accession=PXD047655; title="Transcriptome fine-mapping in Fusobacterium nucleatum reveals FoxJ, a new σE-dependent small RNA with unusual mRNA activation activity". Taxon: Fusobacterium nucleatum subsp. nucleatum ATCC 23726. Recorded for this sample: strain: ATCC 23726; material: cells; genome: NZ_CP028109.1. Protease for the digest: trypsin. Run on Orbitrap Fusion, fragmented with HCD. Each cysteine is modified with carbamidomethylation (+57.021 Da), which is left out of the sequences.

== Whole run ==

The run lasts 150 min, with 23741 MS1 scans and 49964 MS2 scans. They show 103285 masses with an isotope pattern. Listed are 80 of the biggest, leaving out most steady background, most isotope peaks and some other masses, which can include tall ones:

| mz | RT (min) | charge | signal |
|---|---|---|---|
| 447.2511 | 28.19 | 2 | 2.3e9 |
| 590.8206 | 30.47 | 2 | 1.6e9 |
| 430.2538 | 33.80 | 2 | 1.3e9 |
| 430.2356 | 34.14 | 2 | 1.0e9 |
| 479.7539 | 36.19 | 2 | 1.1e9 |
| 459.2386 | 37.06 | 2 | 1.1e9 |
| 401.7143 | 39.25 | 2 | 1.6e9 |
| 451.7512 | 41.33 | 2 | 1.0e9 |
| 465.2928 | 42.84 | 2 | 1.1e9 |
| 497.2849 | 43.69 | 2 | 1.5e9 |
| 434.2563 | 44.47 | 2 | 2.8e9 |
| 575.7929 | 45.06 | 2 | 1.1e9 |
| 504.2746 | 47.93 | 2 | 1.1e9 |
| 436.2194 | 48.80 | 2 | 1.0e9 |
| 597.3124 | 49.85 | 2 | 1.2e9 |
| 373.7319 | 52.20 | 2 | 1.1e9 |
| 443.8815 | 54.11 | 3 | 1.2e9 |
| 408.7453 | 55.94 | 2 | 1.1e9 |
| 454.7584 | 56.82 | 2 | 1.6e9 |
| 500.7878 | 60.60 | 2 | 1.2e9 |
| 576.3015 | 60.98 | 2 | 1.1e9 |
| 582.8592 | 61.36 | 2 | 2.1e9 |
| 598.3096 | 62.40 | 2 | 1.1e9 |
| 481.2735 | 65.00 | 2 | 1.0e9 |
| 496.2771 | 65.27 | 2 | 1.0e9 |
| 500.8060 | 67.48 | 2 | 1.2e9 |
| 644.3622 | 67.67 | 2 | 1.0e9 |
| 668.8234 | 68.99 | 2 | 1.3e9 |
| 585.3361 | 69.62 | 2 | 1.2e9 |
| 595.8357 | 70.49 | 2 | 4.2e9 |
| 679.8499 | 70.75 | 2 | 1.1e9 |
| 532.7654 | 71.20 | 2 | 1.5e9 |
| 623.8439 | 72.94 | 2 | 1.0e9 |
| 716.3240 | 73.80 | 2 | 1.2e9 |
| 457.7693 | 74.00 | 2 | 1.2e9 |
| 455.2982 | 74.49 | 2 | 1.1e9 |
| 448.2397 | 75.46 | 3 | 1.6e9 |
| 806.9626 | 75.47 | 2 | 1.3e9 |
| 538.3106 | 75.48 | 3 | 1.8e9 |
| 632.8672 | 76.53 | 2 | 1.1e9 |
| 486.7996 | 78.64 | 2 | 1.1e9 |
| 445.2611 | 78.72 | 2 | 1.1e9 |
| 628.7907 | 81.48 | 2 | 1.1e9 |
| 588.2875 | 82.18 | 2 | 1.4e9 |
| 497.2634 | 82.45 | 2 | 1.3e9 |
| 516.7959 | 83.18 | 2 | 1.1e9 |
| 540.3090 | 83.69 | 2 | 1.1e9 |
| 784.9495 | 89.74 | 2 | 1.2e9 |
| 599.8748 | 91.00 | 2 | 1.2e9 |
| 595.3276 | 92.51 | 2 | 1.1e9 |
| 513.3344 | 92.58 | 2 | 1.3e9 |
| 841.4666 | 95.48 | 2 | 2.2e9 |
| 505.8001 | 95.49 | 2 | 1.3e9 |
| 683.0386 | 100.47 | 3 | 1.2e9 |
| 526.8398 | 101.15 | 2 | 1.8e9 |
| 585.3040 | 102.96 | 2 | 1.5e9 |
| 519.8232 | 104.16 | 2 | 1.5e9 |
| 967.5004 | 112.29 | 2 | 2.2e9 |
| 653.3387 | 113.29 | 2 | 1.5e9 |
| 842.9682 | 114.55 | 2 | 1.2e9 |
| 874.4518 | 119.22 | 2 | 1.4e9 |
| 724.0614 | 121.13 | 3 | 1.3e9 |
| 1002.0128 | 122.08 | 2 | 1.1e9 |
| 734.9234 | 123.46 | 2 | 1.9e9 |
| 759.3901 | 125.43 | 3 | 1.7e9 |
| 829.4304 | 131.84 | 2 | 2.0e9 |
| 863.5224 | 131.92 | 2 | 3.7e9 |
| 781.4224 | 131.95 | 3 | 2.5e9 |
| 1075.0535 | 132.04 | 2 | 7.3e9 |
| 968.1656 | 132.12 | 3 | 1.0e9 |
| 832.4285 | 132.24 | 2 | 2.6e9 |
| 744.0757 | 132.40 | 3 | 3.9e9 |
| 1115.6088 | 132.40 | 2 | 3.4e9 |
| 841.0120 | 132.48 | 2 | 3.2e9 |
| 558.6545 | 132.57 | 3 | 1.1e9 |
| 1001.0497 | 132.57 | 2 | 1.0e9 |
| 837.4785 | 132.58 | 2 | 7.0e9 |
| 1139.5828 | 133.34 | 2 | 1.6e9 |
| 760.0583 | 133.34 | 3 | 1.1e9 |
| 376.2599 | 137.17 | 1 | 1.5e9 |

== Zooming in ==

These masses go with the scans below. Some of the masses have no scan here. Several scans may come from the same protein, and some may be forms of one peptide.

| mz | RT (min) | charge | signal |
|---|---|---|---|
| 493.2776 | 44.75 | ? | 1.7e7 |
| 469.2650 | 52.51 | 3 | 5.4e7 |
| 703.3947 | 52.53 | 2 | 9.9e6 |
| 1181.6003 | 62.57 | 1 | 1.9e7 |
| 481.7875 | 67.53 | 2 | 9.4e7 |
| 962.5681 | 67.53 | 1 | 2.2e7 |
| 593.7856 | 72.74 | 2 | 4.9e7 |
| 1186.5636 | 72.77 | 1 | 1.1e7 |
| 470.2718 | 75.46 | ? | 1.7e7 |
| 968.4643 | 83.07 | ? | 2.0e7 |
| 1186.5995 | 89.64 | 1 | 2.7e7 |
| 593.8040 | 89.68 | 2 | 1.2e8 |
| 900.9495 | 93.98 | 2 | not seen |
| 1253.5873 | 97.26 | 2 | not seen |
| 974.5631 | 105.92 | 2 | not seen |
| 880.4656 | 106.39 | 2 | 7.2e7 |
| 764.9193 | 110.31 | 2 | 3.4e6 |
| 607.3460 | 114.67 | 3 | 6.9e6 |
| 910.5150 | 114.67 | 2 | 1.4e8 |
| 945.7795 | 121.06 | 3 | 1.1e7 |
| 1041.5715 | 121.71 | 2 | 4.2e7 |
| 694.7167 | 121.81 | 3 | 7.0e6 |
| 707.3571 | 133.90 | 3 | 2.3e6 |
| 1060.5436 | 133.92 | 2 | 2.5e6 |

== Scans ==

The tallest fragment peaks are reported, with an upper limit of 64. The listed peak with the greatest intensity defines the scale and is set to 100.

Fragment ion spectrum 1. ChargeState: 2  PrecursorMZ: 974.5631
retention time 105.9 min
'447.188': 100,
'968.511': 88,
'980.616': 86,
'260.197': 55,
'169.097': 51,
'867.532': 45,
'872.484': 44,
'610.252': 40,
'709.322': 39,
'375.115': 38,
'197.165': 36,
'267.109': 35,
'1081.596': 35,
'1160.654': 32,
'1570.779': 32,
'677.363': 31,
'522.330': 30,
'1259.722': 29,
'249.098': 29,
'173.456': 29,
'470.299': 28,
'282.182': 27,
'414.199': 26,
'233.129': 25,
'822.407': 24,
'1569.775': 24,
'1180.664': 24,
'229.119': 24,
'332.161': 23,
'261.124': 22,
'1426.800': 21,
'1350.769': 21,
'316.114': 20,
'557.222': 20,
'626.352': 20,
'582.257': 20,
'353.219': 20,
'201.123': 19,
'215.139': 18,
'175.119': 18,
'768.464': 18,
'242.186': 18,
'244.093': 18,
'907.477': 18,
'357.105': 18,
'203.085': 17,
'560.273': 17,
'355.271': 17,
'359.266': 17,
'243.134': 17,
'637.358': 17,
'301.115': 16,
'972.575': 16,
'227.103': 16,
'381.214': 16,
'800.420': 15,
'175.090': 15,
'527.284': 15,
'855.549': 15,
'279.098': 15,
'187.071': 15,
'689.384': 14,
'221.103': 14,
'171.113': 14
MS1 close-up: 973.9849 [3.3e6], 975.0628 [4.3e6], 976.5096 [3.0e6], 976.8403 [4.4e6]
Peak assignments: {"y2+ +LK": 260.197, "y3+ +V": 359.266, "y4+ +Y": 522.330, "y5+ +D": 637.358, "y6+ +Y": 800.420, "y8+ +PA": 968.511, "y9+ +L": 1081.596, "y10+ +V": 1180.664, "y12+ +GL": 1350.769, "b2+ +KI": 242.186, "b3+ +L": 355.271, "b4+ +D": 470.299, "b7+ +QGL": 768.464, "b8+ +V": 867.532, "b9+ +L": 980.616, "b13+": 1426.800, "int. LPA": 282.182, "int. DQG": 301.115, "int. PAY": 332.161, "int. LDQG": 414.199, "int. PAYD": 447.188, "int. PAYDY": 610.252, "int. PAYDYV": 709.322}
Top hit: KILDQGLVLPAYDYVLK, confident
Protein: Glycine--tRNA ligase alpha subunit (glyQ, Q8RH45)

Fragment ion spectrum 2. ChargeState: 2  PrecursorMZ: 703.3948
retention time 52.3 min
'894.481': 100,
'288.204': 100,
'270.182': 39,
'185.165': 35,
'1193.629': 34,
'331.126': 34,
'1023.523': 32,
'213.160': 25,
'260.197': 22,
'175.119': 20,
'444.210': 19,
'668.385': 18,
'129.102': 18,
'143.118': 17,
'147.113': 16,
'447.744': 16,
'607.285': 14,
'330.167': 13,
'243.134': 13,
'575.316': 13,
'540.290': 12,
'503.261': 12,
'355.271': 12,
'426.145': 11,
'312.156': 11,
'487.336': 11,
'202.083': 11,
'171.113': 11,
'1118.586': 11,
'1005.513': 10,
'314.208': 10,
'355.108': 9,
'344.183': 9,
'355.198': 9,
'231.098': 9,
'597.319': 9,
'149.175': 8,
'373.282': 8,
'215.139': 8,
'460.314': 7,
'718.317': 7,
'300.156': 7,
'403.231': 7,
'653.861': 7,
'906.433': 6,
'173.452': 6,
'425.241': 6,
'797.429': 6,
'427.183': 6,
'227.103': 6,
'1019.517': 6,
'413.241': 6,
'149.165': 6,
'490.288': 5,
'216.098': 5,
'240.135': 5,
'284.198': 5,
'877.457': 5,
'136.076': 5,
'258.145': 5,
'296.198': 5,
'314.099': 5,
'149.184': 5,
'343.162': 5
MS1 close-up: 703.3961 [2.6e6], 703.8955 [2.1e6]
Peak assignments: {"y1+ +R": 175.119, "y2+ +I": 288.204, "y3+ +D": 403.231, "y4+ +H": 540.290, "y5+ +K": 668.385, "y6+ +E": 797.429, "y7+ +P": 894.481, "y7++": 447.744, "y8+ +E": 1023.523, "y10+ +GI": 1193.629, "y10++": 597.319, "y11++ +L": 653.861, "b2+ +VL": 213.160, "b3+ +G": 270.182, "b10+": 1118.586, "y7-NH3+": 877.457, "y8-H2O+": 1005.513, "y8-H2O++": 503.261, "b8-NH3++": 425.241, "a2+": 185.165, "int. LG-CO": 143.118, "int. LG": 171.113, "int. IE-CO": 215.139, "int. EP": 227.103, "int. EK-H2O": 240.135, "int. IE": 243.134, "int. EK": 258.145, "int. LGI": 284.198, "int. GIE": 300.156, "int. PEK": 355.198, "int. LGIE": 413.241, "int. PEKHD": 607.285}
Top hit: VLGIEPEKHDIR, confident
Protein: Glycine--tRNA ligase alpha subunit (glyQ, Q8RH45)

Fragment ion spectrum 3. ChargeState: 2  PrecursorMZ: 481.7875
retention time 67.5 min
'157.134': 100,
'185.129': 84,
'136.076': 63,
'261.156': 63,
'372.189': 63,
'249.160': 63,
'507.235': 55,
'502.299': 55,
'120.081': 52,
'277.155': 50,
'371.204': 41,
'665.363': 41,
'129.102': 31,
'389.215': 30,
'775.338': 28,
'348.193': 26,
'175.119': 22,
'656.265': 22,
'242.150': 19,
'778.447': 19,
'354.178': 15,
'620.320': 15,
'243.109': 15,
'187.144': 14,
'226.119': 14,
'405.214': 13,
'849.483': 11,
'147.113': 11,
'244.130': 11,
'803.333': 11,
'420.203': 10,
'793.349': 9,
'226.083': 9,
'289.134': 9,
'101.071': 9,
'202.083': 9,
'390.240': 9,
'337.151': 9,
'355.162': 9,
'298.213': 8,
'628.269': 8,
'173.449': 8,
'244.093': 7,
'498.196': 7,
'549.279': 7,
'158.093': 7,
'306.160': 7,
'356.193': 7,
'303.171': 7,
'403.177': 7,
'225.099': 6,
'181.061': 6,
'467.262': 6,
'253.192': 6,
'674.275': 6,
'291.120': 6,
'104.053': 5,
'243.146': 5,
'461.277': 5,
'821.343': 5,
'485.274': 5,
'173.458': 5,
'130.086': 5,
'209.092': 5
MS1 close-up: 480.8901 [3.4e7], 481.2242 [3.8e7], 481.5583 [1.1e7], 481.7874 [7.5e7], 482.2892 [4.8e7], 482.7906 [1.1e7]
Peak assignments: {"y1+ +K": 147.113, "y2+ +N": 261.156, "y3+ +Q": 389.215, "y4+ +I": 502.299, "y5+ +Y": 665.363, "y6+ +L": 778.447, "y7+ +A": 849.483, "b2+ +LA": 185.129, "b3+ +L": 298.213, "b4+ +Y": 461.277, "y1-H2O+": 129.102, "y1-NH3+": 130.086, "y2-H2O+": 243.146, "y2-NH3+": 244.130, "y3-H2O+": 371.204, "y3-NH3+": 372.189, "y4-NH3+": 485.274, "a2+": 157.134, "int. IQ": 242.150, "int. QN": 243.109, "int. LY-CO": 249.160, "int. LY": 277.155, "int. ALY": 348.193, "int. IQN": 356.193, "int. LYI": 390.240, "int. YIQ": 405.214, "imm. Q": 101.071, "imm. Y": 136.076}
Top hit: LALYIQNK, confident
Protein: Glycine--tRNA ligase alpha subunit (glyQ, Q8RH45)

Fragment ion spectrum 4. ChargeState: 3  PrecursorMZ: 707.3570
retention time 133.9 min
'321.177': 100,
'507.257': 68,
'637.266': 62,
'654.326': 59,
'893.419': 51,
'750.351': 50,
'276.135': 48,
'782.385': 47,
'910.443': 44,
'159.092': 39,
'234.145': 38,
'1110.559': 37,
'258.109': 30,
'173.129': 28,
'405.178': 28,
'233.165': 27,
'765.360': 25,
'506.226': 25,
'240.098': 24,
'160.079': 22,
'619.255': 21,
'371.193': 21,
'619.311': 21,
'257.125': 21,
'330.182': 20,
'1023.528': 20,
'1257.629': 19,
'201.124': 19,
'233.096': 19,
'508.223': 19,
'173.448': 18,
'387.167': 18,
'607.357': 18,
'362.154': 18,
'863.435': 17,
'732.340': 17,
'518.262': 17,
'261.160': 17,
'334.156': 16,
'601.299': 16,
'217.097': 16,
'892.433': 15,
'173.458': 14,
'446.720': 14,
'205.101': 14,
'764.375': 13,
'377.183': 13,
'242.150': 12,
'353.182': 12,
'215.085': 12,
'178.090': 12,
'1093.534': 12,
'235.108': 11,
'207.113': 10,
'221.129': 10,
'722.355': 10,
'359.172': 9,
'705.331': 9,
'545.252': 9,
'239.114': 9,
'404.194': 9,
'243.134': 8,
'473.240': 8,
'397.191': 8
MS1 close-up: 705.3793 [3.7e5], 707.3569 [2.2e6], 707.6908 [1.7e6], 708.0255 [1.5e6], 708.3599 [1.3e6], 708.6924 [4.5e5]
Peak assignments: {"y2+ +SK": 234.145, "y3+ +S": 321.177, "y4+ +W": 507.257, "y5+ +F": 654.326, "y6+ +Q": 782.385, "y7+ +Q": 910.443, "y8+ +L": 1023.528, "y9+ +S": 1110.559, "y10+ +F": 1257.629, "b2+ +MT": 233.096, "b4+ +FQ": 508.223, "b5+ +E": 637.266, "b6+ +I": 750.351, "b7+ +I": 863.435, "y6-H2O+": 764.375, "y6-NH3+": 765.360, "y7-H2O+": 892.433, "y7-NH3+": 893.419, "y7-H2O++": 446.720, "y9-NH3+": 1093.534, "b2-H2O+": 215.085, "b3-H2O+": 362.154, "b5-H2O+": 619.255, "b6-H2O+": 732.340, "a2+": 205.101, "a6+": 722.355, "int. SL-CO": 173.129, "int. SL": 201.124, "int. FS-CO": 207.113, "int. FS-H2O": 217.097, "int. IF-CO": 233.165, "int. FS": 235.108, "int. QE-H2O": 240.098, "int. LQ": 242.150, "int. EI": 243.134, "int. QQ": 257.125, "int. QE": 258.109, "int. IF": 261.160, "int. FQ": 276.135, "int. FW": 334.156, "int. QEI-H2O": 353.182, "int. TFQ-H2O": 359.172, "int. QEI": 371.193, "int. TFQ": 377.183, "int. FQE-H2O": 387.167, "int. QQF": 404.194, "int. FQE": 405.178, "int. TFQE": 506.226, "int. FQEI": 518.262, "imm. W": 159.092}
Top hit: MTFQEIIFSLQQFWSSK, confident
Protein: Glycine--tRNA ligase alpha subunit (glyQ, Q8RH45)

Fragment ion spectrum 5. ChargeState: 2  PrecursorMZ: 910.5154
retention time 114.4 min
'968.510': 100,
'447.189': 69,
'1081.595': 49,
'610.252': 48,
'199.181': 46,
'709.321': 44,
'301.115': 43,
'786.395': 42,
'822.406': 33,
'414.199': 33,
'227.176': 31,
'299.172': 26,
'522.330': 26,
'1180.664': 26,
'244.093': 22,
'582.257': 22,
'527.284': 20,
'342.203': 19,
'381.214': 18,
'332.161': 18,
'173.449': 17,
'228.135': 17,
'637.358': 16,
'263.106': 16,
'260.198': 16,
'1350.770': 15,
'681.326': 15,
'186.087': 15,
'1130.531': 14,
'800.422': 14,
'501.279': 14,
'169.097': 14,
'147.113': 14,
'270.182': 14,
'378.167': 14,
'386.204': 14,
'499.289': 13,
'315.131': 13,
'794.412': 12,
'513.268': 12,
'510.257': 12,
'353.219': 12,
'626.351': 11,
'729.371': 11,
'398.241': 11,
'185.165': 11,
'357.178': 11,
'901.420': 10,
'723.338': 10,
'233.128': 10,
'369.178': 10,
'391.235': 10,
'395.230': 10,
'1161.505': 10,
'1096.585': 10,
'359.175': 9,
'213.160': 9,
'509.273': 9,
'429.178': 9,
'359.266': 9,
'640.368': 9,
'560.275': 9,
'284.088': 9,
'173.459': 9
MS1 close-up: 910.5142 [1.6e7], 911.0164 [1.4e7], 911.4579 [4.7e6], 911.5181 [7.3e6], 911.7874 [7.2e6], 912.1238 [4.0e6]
Relative to scan 1, this peptide measures about 128.10 Da lighter. Shared peaks include scan 1's y3+, y4+, y5+, y6+, y8+, y9+, y10+ and y12+. Moved by the same mass: scan 1's b3+ to 227.176 (b2+ here), b4+ to 342.203 (b3+ here), b7+ to 640.368 (b6+ here).
Peak assignments: {"y1+ +K": 147.113, "y2+ +L": 260.198, "y3+ +V": 359.266, "y4+ +Y": 522.330, "y5+ +D": 637.358, "y6+ +Y": 800.422, "y8+ +PA": 968.510, "y9+ +L": 1081.595, "y10+ +V": 1180.664, "y12+ +GL": 1350.770, "b2+ +IL": 227.176, "b3+ +D": 342.203, "b5+ +QG": 527.284, "b6+ +L": 640.368, "b5-H2O+": 509.273, "b5-NH3+": 510.257, "a2+": 199.181, "a5+": 499.289, "int. GLV": 270.182, "int. QGL": 299.172, "int. DQG": 301.115, "int. PAY": 332.161, "int. LDQ": 357.178, "int. DYV": 378.167, "int. QGLV": 398.241, "int. LDQG": 414.199, "int. PAYD": 447.189, "int. PAYDY": 610.252, "int. PAYDYV": 709.321}
Top hit: ILDQGLVLPAYDYVLK, confident
Protein: Glycine--tRNA ligase alpha subunit (glyQ, Q8RH45)

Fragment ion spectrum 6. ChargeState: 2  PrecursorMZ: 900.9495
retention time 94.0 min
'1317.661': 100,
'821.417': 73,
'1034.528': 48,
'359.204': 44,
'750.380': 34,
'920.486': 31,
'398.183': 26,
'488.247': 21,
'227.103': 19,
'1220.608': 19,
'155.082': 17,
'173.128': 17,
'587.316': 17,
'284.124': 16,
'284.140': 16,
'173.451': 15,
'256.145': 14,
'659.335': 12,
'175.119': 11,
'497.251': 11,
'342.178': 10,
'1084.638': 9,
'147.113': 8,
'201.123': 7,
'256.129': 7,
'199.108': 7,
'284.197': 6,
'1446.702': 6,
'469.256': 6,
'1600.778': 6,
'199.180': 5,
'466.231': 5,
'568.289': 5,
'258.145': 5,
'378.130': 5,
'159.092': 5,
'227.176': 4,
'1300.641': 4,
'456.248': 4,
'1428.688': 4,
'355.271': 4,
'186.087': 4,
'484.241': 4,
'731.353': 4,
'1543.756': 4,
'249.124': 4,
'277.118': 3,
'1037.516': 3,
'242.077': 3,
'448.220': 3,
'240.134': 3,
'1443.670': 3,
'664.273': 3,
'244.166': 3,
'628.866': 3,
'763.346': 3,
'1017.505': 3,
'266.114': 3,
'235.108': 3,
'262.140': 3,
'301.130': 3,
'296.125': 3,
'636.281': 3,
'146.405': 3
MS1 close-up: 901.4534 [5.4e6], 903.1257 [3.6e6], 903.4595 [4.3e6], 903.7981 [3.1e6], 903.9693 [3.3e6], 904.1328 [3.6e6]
Peak assignments: {"y1+ +R": 175.119, "y3+ +PS": 359.204, "y4+ +E": 488.247, "y5+ +V": 587.316, "y6+ +Y": 750.380, "y7+ +A": 821.417, "y8+ +V": 920.486, "y9+ +N": 1034.528, "y10+ +W": 1220.608, "y11+ +P": 1317.661, "y11++": 659.335, "y12+ +E": 1446.702, "y13+ +P": 1543.756, "y14+ +G": 1600.778, "b2+ +SL": 201.123, "b3+ +G": 258.145, "b5+ +PE": 484.241, "y3-NH3+": 342.178, "y9-NH3+": 1017.505, "y11-NH3+": 1300.641, "y12-H2O+": 1428.688, "b3-H2O+": 240.134, "b5-H2O+": 466.231, "a2+": 173.128, "a5+": 456.248, "int. GP": 155.082, "int. PE-CO": 199.108, "int. PE": 227.103, "int. AY": 235.108, "int. PW-CO": 256.145, "int. GPE-H2O": 266.114, "int. GPE": 284.124, "int. PW": 284.140, "int. WN": 301.130, "int. PWN": 398.183, "int. NVAY": 448.220, "int. PWNV": 497.251, "int. PWNVA": 568.289, "int. PWNVAY": 731.353, "imm. W": 159.092}
Top hit: SLGPEPWNVAYVEPSR, confident
Protein: Glycine--tRNA ligase alpha subunit (glyQ, Q8RH45)

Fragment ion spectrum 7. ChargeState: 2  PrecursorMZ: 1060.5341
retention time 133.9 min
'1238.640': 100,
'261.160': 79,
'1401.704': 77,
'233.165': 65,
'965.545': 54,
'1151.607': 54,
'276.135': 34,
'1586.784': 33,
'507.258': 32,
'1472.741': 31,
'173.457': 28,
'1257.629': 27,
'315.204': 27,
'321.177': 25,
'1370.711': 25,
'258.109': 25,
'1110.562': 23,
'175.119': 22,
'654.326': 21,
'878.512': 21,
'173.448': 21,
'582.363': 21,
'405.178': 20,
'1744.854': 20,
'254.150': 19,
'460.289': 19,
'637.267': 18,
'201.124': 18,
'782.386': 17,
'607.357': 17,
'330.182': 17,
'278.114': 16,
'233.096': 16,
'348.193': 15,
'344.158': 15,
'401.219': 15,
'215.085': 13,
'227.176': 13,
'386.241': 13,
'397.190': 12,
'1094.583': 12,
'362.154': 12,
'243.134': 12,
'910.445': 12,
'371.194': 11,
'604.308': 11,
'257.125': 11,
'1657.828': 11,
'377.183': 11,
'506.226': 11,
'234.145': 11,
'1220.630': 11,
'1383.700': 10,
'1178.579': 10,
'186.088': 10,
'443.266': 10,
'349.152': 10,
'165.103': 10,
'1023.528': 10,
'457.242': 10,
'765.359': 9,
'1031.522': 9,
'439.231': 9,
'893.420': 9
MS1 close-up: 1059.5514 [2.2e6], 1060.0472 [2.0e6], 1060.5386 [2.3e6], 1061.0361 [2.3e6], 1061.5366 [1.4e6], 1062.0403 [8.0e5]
The same neutral mass as scan 4, at another charge and at about the same time. Recurring here: that scan's y3+, y4+, y5+, y6+, y7+, y8+, y9+ and y10+.
Peak assignments: {"y2+ +SK": 234.145, "y3+ +S": 321.177, "y4+ +W": 507.258, "y5+ +F": 654.326, "y6+ +Q": 782.386, "y7+ +Q": 910.445, "y8+ +L": 1023.528, "y9+ +S": 1110.562, "y10+ +F": 1257.629, "y11+ +I": 1370.711, "b2+ +MT": 233.096, "b5+ +FQE": 637.267, "y6-NH3+": 765.359, "y7-NH3+": 893.420, "b2-H2O+": 215.085, "b3-H2O+": 362.154, "int. IFS-H2O": 330.182, "int. IFS": 348.193, "int. QEI": 371.194, "int. TFQ": 377.183, "int. FQE": 405.178, "int. SLQQ": 457.242, "int. TFQE": 506.226}
Top hit: MTFQEIIFSLQQFWSSK, confident
Protein: Glycine--tRNA ligase alpha subunit (glyQ, Q8RH45)
Likely co-fragmented peptide: LFISANAYSGESGTIFSVVR/2 at m/z 1059.55, with y1+ 175.119, b2+ 261.160, y4+ 460.289, y5+ 607.357, y8+ 878.512, y9+ 965.545, y10+ 1094.583, y11+ 1151.607, y12+ 1238.640, y13+ 1401.704, y14+ 1472.741, y15+ 1586.784, y16+ 1657.828, y17+ 1744.854

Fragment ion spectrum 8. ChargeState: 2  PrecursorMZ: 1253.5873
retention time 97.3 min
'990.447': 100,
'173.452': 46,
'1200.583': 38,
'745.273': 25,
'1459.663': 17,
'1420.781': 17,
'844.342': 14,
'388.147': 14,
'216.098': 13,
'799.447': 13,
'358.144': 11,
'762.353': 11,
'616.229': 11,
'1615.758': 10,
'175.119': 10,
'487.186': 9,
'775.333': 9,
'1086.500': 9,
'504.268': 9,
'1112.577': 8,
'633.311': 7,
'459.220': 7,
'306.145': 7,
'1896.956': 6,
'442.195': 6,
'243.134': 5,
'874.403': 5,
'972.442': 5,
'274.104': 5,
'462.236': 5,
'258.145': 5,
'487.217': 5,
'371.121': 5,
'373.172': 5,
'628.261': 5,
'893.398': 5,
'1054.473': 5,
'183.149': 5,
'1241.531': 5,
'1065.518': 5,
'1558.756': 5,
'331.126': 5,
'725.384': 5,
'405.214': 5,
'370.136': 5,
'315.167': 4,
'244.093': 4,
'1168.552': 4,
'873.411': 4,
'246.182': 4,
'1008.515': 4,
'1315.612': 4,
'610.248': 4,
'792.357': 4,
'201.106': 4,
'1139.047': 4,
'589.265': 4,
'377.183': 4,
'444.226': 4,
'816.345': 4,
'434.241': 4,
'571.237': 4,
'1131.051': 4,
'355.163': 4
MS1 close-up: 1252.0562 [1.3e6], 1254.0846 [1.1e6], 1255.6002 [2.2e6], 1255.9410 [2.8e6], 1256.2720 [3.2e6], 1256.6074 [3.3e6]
Peak assignments: {"y2+ +VK": 246.182, "y4+ +EE": 504.268, "y5+ +E": 633.311, "y6+ +E": 762.353, "y7+ +M": 893.398, "y8+ +P": 990.447, "y10+ +PI": 1200.583, "y11+ +D": 1315.612, "y13+ +GS": 1459.663, "y15+ +GV": 1615.758, "b2+ +NT": 216.098, "b3+ +N[+0.9840]": 331.126, "b4+ +G": 388.147, "b5+ +V": 487.217, "b8+ +TGF": 792.357, "y8-H2O+": 972.442, "b4-H2O+": 370.136, "b4-NH3+": 371.121, "b6-NH3+": 571.237, "b7-NH3+": 628.261, "b8-NH3+": 775.333, "b9-H2O+": 873.411, "b9-NH3+": 874.403, "a5+": 459.220, "int. GVT": 258.145, "int. TN[+0.9840]G": 274.104, "int. TGF": 306.145, "int. GVTG": 315.167, "int. PME": 358.144, "int. TN[+0.9840]GV": 373.172, "int. VTGF": 405.214, "int. PMEE": 487.186, "int. PMEEE": 616.229, "int. PMEEEE": 745.273}
Top hit: NTN[+0.9840]GVTGFVGVGSDPIPMEEEEVK, confident
Protein: Transcription termination/antitermination protein NusG (nusG, D5RF69)

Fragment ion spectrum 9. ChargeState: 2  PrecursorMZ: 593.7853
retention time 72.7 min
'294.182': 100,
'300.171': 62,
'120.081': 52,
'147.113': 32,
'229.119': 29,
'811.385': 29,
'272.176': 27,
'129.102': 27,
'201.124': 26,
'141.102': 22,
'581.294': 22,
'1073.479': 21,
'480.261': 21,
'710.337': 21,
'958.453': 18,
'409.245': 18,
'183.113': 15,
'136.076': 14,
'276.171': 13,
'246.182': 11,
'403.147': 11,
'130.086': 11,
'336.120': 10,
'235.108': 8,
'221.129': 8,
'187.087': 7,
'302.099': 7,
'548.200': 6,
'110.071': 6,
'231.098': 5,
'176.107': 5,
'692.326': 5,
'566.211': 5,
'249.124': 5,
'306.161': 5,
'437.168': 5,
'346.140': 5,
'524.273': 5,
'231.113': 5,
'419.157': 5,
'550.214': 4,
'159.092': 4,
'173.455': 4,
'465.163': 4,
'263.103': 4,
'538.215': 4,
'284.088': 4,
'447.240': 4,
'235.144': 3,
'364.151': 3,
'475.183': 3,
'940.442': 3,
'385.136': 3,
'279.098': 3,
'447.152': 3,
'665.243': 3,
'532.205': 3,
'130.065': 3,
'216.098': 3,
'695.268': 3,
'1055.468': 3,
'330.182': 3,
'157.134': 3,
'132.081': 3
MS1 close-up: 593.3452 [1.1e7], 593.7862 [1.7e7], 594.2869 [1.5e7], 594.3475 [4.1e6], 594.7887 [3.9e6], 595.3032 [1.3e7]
Peak assignments: {"y1+ +K": 147.113, "y2+ +V": 246.182, "y3+ +Y": 409.245, "y4+ +D": 524.273, "y5+ +G": 581.294, "y6+ +E": 710.337, "y7+ +T": 811.385, "y8+ +F": 958.453, "y9+ +D": 1073.479, "b2+ +ID": 229.119, "y1-H2O+": 129.102, "y1-NH3+": 130.086, "y6-H2O+": 692.326, "y8-H2O+": 940.442, "y9-H2O+": 1055.468, "a2+": 201.124, "int. FT-CO": 221.129, "int. TE": 231.098, "int. FT-H2O": 231.113, "int. DF-CO": 235.108, "int. FT": 249.124, "int. DF": 263.103, "int. DY": 279.098, "int. EGD-H2O": 284.088, "int. EGD": 302.099, "int. GDY": 336.120, "int. DFT-H2O": 346.140, "int. DFT": 364.151, "int. TEGD": 403.147, "int. EGDY": 465.163, "imm. F": 120.081, "imm. Y": 136.076}
Top hit: IDFTEGDYVK, confident
Protein: Transcription termination/antitermination protein NusG (nusG, D5RF69)

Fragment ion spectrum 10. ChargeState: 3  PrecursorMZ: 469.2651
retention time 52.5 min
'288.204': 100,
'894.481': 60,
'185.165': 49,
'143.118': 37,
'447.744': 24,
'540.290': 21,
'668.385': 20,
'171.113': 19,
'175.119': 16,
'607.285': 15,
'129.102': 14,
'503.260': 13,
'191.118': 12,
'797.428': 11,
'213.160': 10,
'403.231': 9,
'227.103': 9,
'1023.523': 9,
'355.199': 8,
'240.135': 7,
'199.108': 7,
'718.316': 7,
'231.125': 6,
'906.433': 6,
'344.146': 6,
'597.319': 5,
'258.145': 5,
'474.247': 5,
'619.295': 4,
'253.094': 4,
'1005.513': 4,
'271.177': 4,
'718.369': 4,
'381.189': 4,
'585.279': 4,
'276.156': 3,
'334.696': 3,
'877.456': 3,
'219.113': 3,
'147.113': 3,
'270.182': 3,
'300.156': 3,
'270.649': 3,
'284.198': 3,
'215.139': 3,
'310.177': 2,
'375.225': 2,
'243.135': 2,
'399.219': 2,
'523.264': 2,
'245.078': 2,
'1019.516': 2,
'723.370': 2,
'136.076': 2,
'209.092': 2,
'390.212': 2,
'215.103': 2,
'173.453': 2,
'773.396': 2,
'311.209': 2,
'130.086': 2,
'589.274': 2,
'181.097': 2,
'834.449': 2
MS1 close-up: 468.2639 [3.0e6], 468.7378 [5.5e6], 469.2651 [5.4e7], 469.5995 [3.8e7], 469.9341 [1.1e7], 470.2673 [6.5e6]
The same neutral mass as scan 2, in a different charge state and at about the same time. The peaks in common include scan 2's y3+, y4+, y5+, y6+, y7+, y7++, y8+ and y10++.
Peak assignments: {"y1+ +R": 175.119, "y2+ +I": 288.204, "y3+ +D": 403.231, "y4+ +H": 540.290, "y4++": 270.649, "y5+ +K": 668.385, "y5++": 334.696, "y6+ +E": 797.428, "y6++": 399.219, "y7+ +P": 894.481, "y7++": 447.744, "y8+ +E": 1023.523, "y10++ +GI": 597.319, "b2+ +VL": 213.160, "b3+ +G": 270.182, "y2-NH3+": 271.177, "y4-NH3+": 523.264, "y6-H2O++": 390.212, "y7-NH3+": 877.456, "y8-H2O+": 1005.513, "y8-H2O++": 503.260, "a2+": 185.165, "int. LG-CO": 143.118, "int. LG": 171.113, "int. EP-CO": 199.108, "int. EP-H2O": 209.092, "int. IE-CO": 215.139, "int. EP": 227.103, "int. EK-H2O": 240.135, "int. IE": 243.135, "int. HD": 253.094, "int. EK": 258.145, "int. LGI": 284.198, "int. GIE": 300.156, "int. PEK": 355.199, "int. KHD": 381.189, "int. PEKHD": 607.285}
Top hit: VLGIEPEKHDIR, confident
Protein: Glycine--tRNA ligase alpha subunit (glyQ, Q8RH45)

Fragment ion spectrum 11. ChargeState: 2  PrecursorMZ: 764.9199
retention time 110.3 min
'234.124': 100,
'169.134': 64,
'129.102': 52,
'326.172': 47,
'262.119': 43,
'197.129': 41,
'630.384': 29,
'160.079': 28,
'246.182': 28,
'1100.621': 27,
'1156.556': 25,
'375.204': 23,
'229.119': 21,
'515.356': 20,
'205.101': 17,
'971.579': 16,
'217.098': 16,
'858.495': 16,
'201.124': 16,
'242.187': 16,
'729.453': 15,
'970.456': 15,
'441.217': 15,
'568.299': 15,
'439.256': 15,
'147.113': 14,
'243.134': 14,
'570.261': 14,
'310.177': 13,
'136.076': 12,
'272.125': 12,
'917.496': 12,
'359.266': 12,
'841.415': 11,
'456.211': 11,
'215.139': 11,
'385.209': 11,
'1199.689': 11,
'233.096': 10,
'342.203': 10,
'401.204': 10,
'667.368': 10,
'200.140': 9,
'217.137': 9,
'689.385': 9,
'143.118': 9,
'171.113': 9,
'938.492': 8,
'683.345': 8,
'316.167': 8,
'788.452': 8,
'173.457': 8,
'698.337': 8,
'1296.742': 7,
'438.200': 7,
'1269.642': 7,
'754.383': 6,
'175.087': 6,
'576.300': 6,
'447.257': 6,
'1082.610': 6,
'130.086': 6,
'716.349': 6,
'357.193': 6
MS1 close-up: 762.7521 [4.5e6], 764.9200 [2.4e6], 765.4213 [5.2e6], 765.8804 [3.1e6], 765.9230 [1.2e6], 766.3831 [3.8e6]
Peak assignments: {"y2+ +KV": 246.182, "y3+ +L": 359.266, "y5+ +GV": 515.356, "y6+ +D": 630.384, "y7+ +V": 729.453, "y8+ +E": 858.495, "y9+ +I": 971.579, "y10+ +E": 1100.621, "y11+ +V": 1199.689, "y12+ +P": 1296.742, "b2+ +MT": 233.096, "y10-H2O+": 1082.610, "a2+": 205.101}
Top hit: MTPVEIEVDGVLKV, confident
Protein: Transcription termination/antitermination protein NusG (nusG, D5RF69)
Likely co-fragmented peptide: NFISVESALEMYK/2 at m/z 765.88, with y1+ 147.113, b2+ 262.119, y2+ 310.177, b3+ 375.204, y3+ 441.217, y4+ 570.261, y5+ 683.345, y6+ 754.383, y7+ 841.415, y8+ 970.456, y10+ 1156.556, y11+ 1269.642

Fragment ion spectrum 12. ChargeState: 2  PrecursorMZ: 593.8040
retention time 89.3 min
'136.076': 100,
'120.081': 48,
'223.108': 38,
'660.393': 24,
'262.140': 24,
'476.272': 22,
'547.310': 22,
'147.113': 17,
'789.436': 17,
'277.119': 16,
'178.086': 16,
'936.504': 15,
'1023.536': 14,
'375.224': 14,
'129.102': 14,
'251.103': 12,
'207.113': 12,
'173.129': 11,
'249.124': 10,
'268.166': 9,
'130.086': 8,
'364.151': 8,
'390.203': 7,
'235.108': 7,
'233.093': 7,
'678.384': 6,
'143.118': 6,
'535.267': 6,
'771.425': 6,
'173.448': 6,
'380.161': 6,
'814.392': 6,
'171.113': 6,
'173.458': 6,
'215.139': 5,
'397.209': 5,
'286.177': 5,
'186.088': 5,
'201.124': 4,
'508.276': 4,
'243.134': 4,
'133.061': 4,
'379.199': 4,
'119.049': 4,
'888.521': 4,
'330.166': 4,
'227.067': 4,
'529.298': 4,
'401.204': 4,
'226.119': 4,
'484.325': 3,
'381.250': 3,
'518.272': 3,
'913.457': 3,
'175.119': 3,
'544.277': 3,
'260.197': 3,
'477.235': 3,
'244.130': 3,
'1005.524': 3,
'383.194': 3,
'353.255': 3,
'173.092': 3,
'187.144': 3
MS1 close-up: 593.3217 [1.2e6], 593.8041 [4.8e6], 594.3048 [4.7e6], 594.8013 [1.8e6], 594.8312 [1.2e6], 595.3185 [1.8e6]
Peak assignments: {"y1+ +K": 147.113, "y2+ +D": 262.140, "y3+ +L": 375.224, "y4+ +T": 476.272, "y5+ +A": 547.310, "y6+ +L": 660.393, "y7+ +E": 789.436, "y8+ +F": 936.504, "y9+ +S": 1023.536, "b2+ +YS": 251.103, "y1-H2O+": 129.102, "y1-NH3+": 130.086, "y2-H2O+": 244.130, "y5-H2O+": 529.298, "y7-H2O+": 771.425, "y9-H2O+": 1005.524, "b2-H2O+": 233.093, "b3-H2O+": 380.161, "a2+": 223.108, "int. AT": 173.092, "int. TL-CO": 187.144, "int. SF-CO": 207.113, "int. TL": 215.139, "int. SF": 235.108, "int. EL": 243.134, "int. FE-CO": 249.124, "int. LAT-H2O": 268.166, "int. FE": 277.119, "int. LAT": 286.177, "int. TLD": 330.166, "int. SFE": 364.151, "int. FEL": 390.203, "int. ATLD": 401.204, "int. SFEL": 477.235, "imm. F": 120.081, "imm. Y": 136.076}
Top hit: YSFELATLDK, confident
Protein: Glycine--tRNA ligase alpha subunit (glyQ, Q8RH45)

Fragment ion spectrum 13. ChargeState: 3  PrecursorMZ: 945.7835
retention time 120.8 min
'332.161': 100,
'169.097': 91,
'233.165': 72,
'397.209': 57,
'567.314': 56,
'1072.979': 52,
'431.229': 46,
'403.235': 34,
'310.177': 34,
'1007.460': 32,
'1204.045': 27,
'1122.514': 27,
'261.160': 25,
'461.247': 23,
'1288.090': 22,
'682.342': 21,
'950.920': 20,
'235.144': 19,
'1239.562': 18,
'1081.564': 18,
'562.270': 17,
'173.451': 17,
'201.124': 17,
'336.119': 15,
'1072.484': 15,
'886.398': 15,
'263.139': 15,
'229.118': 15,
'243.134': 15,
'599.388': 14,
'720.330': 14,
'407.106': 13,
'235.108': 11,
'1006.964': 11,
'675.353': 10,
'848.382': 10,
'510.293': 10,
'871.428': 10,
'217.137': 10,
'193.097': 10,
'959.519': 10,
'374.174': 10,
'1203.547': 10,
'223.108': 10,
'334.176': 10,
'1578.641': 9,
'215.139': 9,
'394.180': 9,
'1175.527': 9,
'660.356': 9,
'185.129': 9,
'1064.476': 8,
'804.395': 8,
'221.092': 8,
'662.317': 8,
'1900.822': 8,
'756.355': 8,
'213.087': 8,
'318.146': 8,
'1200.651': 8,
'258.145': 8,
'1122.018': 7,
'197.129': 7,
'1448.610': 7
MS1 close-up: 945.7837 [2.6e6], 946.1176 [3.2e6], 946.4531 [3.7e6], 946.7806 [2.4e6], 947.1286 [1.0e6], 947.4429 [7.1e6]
Peak assignments: {"y2+ +YK": 310.177, "y3+ +S": 397.209, "y4+ +I": 510.293, "y5+ +G": 567.314, "y6+ +N[+0.9840]": 682.342, "y13++": 756.355, "y15++ +ME": 886.398, "y16+ +E": 1900.822, "y16++": 950.920, "y17++ +L": 1007.460, "y18++ +M": 1072.979, "y19++ +V": 1122.514, "y20++ +Y": 1204.045, "y21++ +A": 1239.562, "y22++ +P": 1288.090, "b2+ +LF": 261.160, "a2+": 233.165, "int. PA": 169.097, "int. IS": 201.124, "int. LE-CO": 215.139, "int. AY": 235.108, "int. YV-CO": 235.144, "int. LE": 243.134, "int. GIS": 258.145, "int. YV": 263.139, "int. PAY": 332.161, "int. AYV": 334.176, "int. MLE": 374.174, "int. YVM": 394.180, "int. PAYV": 431.229, "int. PAYVM": 562.270, "int. PAYVML": 675.353}
Top hit: LFPAYVMLEMEATREENEN[+0.9840]GISYK, confident
Protein: Transcription termination/antitermination protein NusG (nusG, D5RF69)

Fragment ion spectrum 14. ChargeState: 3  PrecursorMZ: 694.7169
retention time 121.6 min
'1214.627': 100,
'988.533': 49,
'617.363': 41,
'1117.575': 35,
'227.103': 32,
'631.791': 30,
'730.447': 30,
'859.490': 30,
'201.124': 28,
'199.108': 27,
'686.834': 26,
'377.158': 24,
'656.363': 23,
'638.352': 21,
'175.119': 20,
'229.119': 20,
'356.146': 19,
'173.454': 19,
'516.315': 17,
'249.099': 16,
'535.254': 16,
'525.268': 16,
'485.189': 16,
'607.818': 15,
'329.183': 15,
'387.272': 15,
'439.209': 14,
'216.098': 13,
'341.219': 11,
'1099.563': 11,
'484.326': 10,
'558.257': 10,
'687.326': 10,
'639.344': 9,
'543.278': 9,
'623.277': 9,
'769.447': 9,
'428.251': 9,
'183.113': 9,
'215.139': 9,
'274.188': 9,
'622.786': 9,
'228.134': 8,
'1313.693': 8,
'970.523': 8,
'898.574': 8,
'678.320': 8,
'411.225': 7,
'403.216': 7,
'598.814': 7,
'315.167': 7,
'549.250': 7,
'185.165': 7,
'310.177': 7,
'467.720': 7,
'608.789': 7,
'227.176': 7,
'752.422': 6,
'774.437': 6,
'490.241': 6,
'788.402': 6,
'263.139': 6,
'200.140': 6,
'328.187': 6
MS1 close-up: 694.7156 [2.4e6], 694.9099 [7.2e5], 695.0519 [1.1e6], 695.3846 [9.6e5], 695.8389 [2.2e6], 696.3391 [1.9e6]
Peak assignments: {"y1+ +R": 175.119, "y2+ +V": 274.188, "y3+ +I": 387.272, "y4+ +E": 516.315, "y5+ +T": 617.363, "y6+ +L": 730.447, "y7+ +E": 859.490, "y8+ +E": 988.533, "y9+ +E": 1117.575, "y10+ +P": 1214.627, "y10++": 607.818, "y11+ +V": 1313.693, "b2+ +EV": 229.119, "b3+ +V": 328.187, "b5+ +TN": 543.278, "b6+ +I": 656.363, "b7+ +L": 769.447, "y8-H2O+": 970.523, "y9-H2O+": 1099.563, "y10-H2O++": 598.814, "b3-H2O+": 310.177, "b4-H2O+": 411.225, "b5-H2O+": 525.268, "b6-H2O+": 638.352, "b7-NH3+": 752.422, "a2+": 201.124, "int. PE-CO": 199.108, "int. NI-CO": 200.140, "int. LT": 215.139, "int. TN": 216.098, "int. PE": 227.103, "int. IL": 227.176, "int. NI": 228.134, "int. VTN": 315.167, "int. TNI": 329.183, "int. NIL": 341.219, "int. PEE": 356.146, "int. VTNI": 428.251, "int. PEEE": 485.189}
Top hit: EVVTNILVPEEELTEIVR, confident
Protein: Transcription termination/antitermination protein NusG (nusG, D5RF69)

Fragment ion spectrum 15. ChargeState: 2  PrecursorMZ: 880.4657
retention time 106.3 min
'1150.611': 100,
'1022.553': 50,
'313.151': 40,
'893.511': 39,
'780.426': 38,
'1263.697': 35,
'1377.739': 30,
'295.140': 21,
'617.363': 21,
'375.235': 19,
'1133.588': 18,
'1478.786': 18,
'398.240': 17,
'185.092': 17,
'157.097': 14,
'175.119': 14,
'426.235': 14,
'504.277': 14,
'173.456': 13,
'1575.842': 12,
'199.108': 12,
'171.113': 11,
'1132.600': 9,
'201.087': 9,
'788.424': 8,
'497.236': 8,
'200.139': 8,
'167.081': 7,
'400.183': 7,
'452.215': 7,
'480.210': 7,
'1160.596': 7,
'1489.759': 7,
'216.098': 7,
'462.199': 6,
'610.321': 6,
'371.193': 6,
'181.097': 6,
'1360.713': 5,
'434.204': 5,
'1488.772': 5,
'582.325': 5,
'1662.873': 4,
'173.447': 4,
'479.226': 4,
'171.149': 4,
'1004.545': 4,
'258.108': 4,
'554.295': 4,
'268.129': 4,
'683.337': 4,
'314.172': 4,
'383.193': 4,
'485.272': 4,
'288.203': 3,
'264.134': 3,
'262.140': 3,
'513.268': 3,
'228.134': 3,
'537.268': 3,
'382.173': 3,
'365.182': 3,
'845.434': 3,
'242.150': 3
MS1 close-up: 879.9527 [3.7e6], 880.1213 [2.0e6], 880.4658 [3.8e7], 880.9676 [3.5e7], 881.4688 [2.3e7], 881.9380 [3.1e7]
Peak assignments: {"y1+ +R": 175.119, "y2+ +L": 288.203, "y3+ +S": 375.235, "y4+ +E": 504.277, "y5+ +L": 617.363, "y6+ +Y": 780.426, "y7+ +L": 893.511, "y8+ +E": 1022.553, "y9+ +Q": 1150.611, "y10+ +I": 1263.697, "y11+ +N": 1377.739, "y12+ +T": 1478.786, "y13+ +P": 1575.842, "y13++": 788.424, "y14+ +S": 1662.873, "b2+ +PS": 185.092, "b4+ +PT": 383.193, "b5+ +N": 497.236, "b6+ +I": 610.321, "y8-H2O+": 1004.545, "y9-H2O+": 1132.600, "y9-NH3+": 1133.588, "y11-NH3+": 1360.713, "b2-H2O+": 167.081, "b3-H2O+": 264.134, "b4-H2O+": 365.182, "b5-H2O+": 479.226, "b5-NH3+": 480.210, "a2+": 157.097, "a6+": 582.325, "int. PT-CO": 171.113, "int. PT-H2O": 181.097, "int. PT": 199.108, "int. NI-CO": 200.139, "int. TN": 216.098, "int. NI": 228.134, "int. IQ": 242.150, "int. QE": 258.108, "int. PTN-H2O": 295.140, "int. PTN": 313.151, "int. IQE": 371.193, "int. SPTN": 400.183, "int. PTNI": 426.235, "int. PTNIQ": 554.295, "int. PTNIQE": 683.337}
Top hit: PSPTNIQELYLESLR, confident
Protein: Glycine--tRNA ligase alpha subunit (glyQ, Q8RH45)

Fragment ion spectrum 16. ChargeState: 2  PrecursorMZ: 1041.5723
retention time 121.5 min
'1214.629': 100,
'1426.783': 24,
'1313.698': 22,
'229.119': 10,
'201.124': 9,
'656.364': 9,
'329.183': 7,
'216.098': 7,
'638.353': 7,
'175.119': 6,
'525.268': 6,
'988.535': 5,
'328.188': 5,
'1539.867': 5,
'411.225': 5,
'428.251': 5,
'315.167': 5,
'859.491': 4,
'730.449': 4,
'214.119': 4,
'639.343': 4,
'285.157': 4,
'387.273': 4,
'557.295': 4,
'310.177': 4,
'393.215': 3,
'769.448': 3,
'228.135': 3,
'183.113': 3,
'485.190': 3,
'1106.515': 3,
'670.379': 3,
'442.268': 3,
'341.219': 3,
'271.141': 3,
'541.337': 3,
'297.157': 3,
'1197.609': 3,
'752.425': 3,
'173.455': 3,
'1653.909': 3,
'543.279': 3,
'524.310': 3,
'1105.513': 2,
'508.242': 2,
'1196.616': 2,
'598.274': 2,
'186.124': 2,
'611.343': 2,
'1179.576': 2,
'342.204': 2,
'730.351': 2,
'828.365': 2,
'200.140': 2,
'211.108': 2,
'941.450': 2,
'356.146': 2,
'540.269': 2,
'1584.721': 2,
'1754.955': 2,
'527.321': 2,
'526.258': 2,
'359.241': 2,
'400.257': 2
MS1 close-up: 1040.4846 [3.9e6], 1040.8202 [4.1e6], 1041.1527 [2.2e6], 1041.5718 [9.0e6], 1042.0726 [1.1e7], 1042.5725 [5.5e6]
The same neutral mass as scan 14, in a different charge state and at about the same time. The peaks in common include that scan's b7+, y1+, y3+, y6+, y7+, y8+, y10+ and y11+.
Peak assignments: {"y1+ +R": 175.119, "y3+ +IV": 387.273, "y6+ +LTE": 730.449, "y7+ +E": 859.491, "y8+ +E": 988.535, "y10+ +PE": 1214.629, "y11+ +V": 1313.698, "y12+ +L": 1426.783, "y13+ +I": 1539.867, "y14+ +N": 1653.909, "y15+ +T": 1754.955, "b2+ +EV": 229.119, "b3+ +V": 328.188, "b5+ +TN": 543.279, "b6+ +I": 656.364, "b7+ +L": 769.448, "y10-H2O+": 1196.616, "y10-NH3+": 1197.609, "b2-H2O+": 211.108, "b3-H2O+": 310.177, "b4-H2O+": 411.225, "b5-H2O+": 525.268, "b5-NH3+": 526.258, "b6-H2O+": 638.353, "b6-NH3+": 639.343, "b7-NH3+": 752.425, "a2+": 201.124, "int. NI-CO": 200.140, "int. TN": 216.098, "int. NI": 228.135, "int. VTN-H2O": 297.157, "int. VTN": 315.167, "int. TNI": 329.183, "int. NIL": 341.219, "int. EIV": 342.204, "int. PEE": 356.146, "int. VTNI": 428.251, "int. TNIL": 442.268, "int. PEEE": 485.190, "int. PEEEL": 598.274}
Top hit: EVVTNILVPEEELTEIVR, confident
Protein: Transcription termination/antitermination protein NusG (nusG, D5RF69)

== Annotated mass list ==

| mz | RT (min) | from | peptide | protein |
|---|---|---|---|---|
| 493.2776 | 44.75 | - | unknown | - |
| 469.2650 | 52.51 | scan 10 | VLGIEPEKHDIR | glyQ |
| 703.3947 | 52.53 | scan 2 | VLGIEPEKHDIR | glyQ |
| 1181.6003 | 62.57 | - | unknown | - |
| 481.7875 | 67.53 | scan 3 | LALYIQNK | glyQ |
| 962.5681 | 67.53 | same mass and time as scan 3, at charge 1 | LALYIQNK | glyQ |
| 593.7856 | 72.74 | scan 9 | IDFTEGDYVK | nusG |
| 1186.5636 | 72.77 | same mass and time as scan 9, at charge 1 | IDFTEGDYVK | nusG |
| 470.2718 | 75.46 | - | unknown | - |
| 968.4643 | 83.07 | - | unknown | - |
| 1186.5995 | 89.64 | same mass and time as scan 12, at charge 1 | YSFELATLDK | glyQ |
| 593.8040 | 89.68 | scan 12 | YSFELATLDK | glyQ |
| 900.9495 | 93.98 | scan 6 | SLGPEPWNVAYVEPSR | glyQ |
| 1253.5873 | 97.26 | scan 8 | NTN[+0.9840]GVTGFVGVGSDPIPMEEEEVK | nusG |
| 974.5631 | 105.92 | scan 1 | KILDQGLVLPAYDYVLK | glyQ |
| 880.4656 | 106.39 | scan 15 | PSPTNIQELYLESLR | glyQ |
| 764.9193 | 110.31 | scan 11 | MTPVEIEVDGVLKV | nusG |
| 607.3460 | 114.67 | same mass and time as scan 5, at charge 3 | ILDQGLVLPAYDYVLK | glyQ |
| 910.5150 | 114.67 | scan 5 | ILDQGLVLPAYDYVLK | glyQ |
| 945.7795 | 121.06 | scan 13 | LFPAYVMLEMEATREENEN[+0.9840]GISYK | nusG |
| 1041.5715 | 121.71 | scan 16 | EVVTNILVPEEELTEIVR | nusG |
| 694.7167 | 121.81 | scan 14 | EVVTNILVPEEELTEIVR | nusG |
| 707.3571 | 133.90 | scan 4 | MTFQEIIFSLQQFWSSK | glyQ |
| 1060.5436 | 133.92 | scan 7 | MTFQEIIFSLQQFWSSK | glyQ |

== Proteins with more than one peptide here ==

- Scans 1, 2, 3, 4, 5, 6, 7, 10, 12 and 15: 8 peptides of Glycine--tRNA ligase alpha subunit (glyQ, Q8RH45). These scans cover residues 1-17, 42-57, 83-109, 164-171, 199-208 and 222-238 of its 290 residues.
- Scans 8, 9, 11, 13, 14 and 16: 5 peptides of Transcription termination/antitermination protein NusG (nusG, D5RF69). These scans cover residues 37-54, 64-87, 98-121, 138-147 and 180-193 of its 193 residues.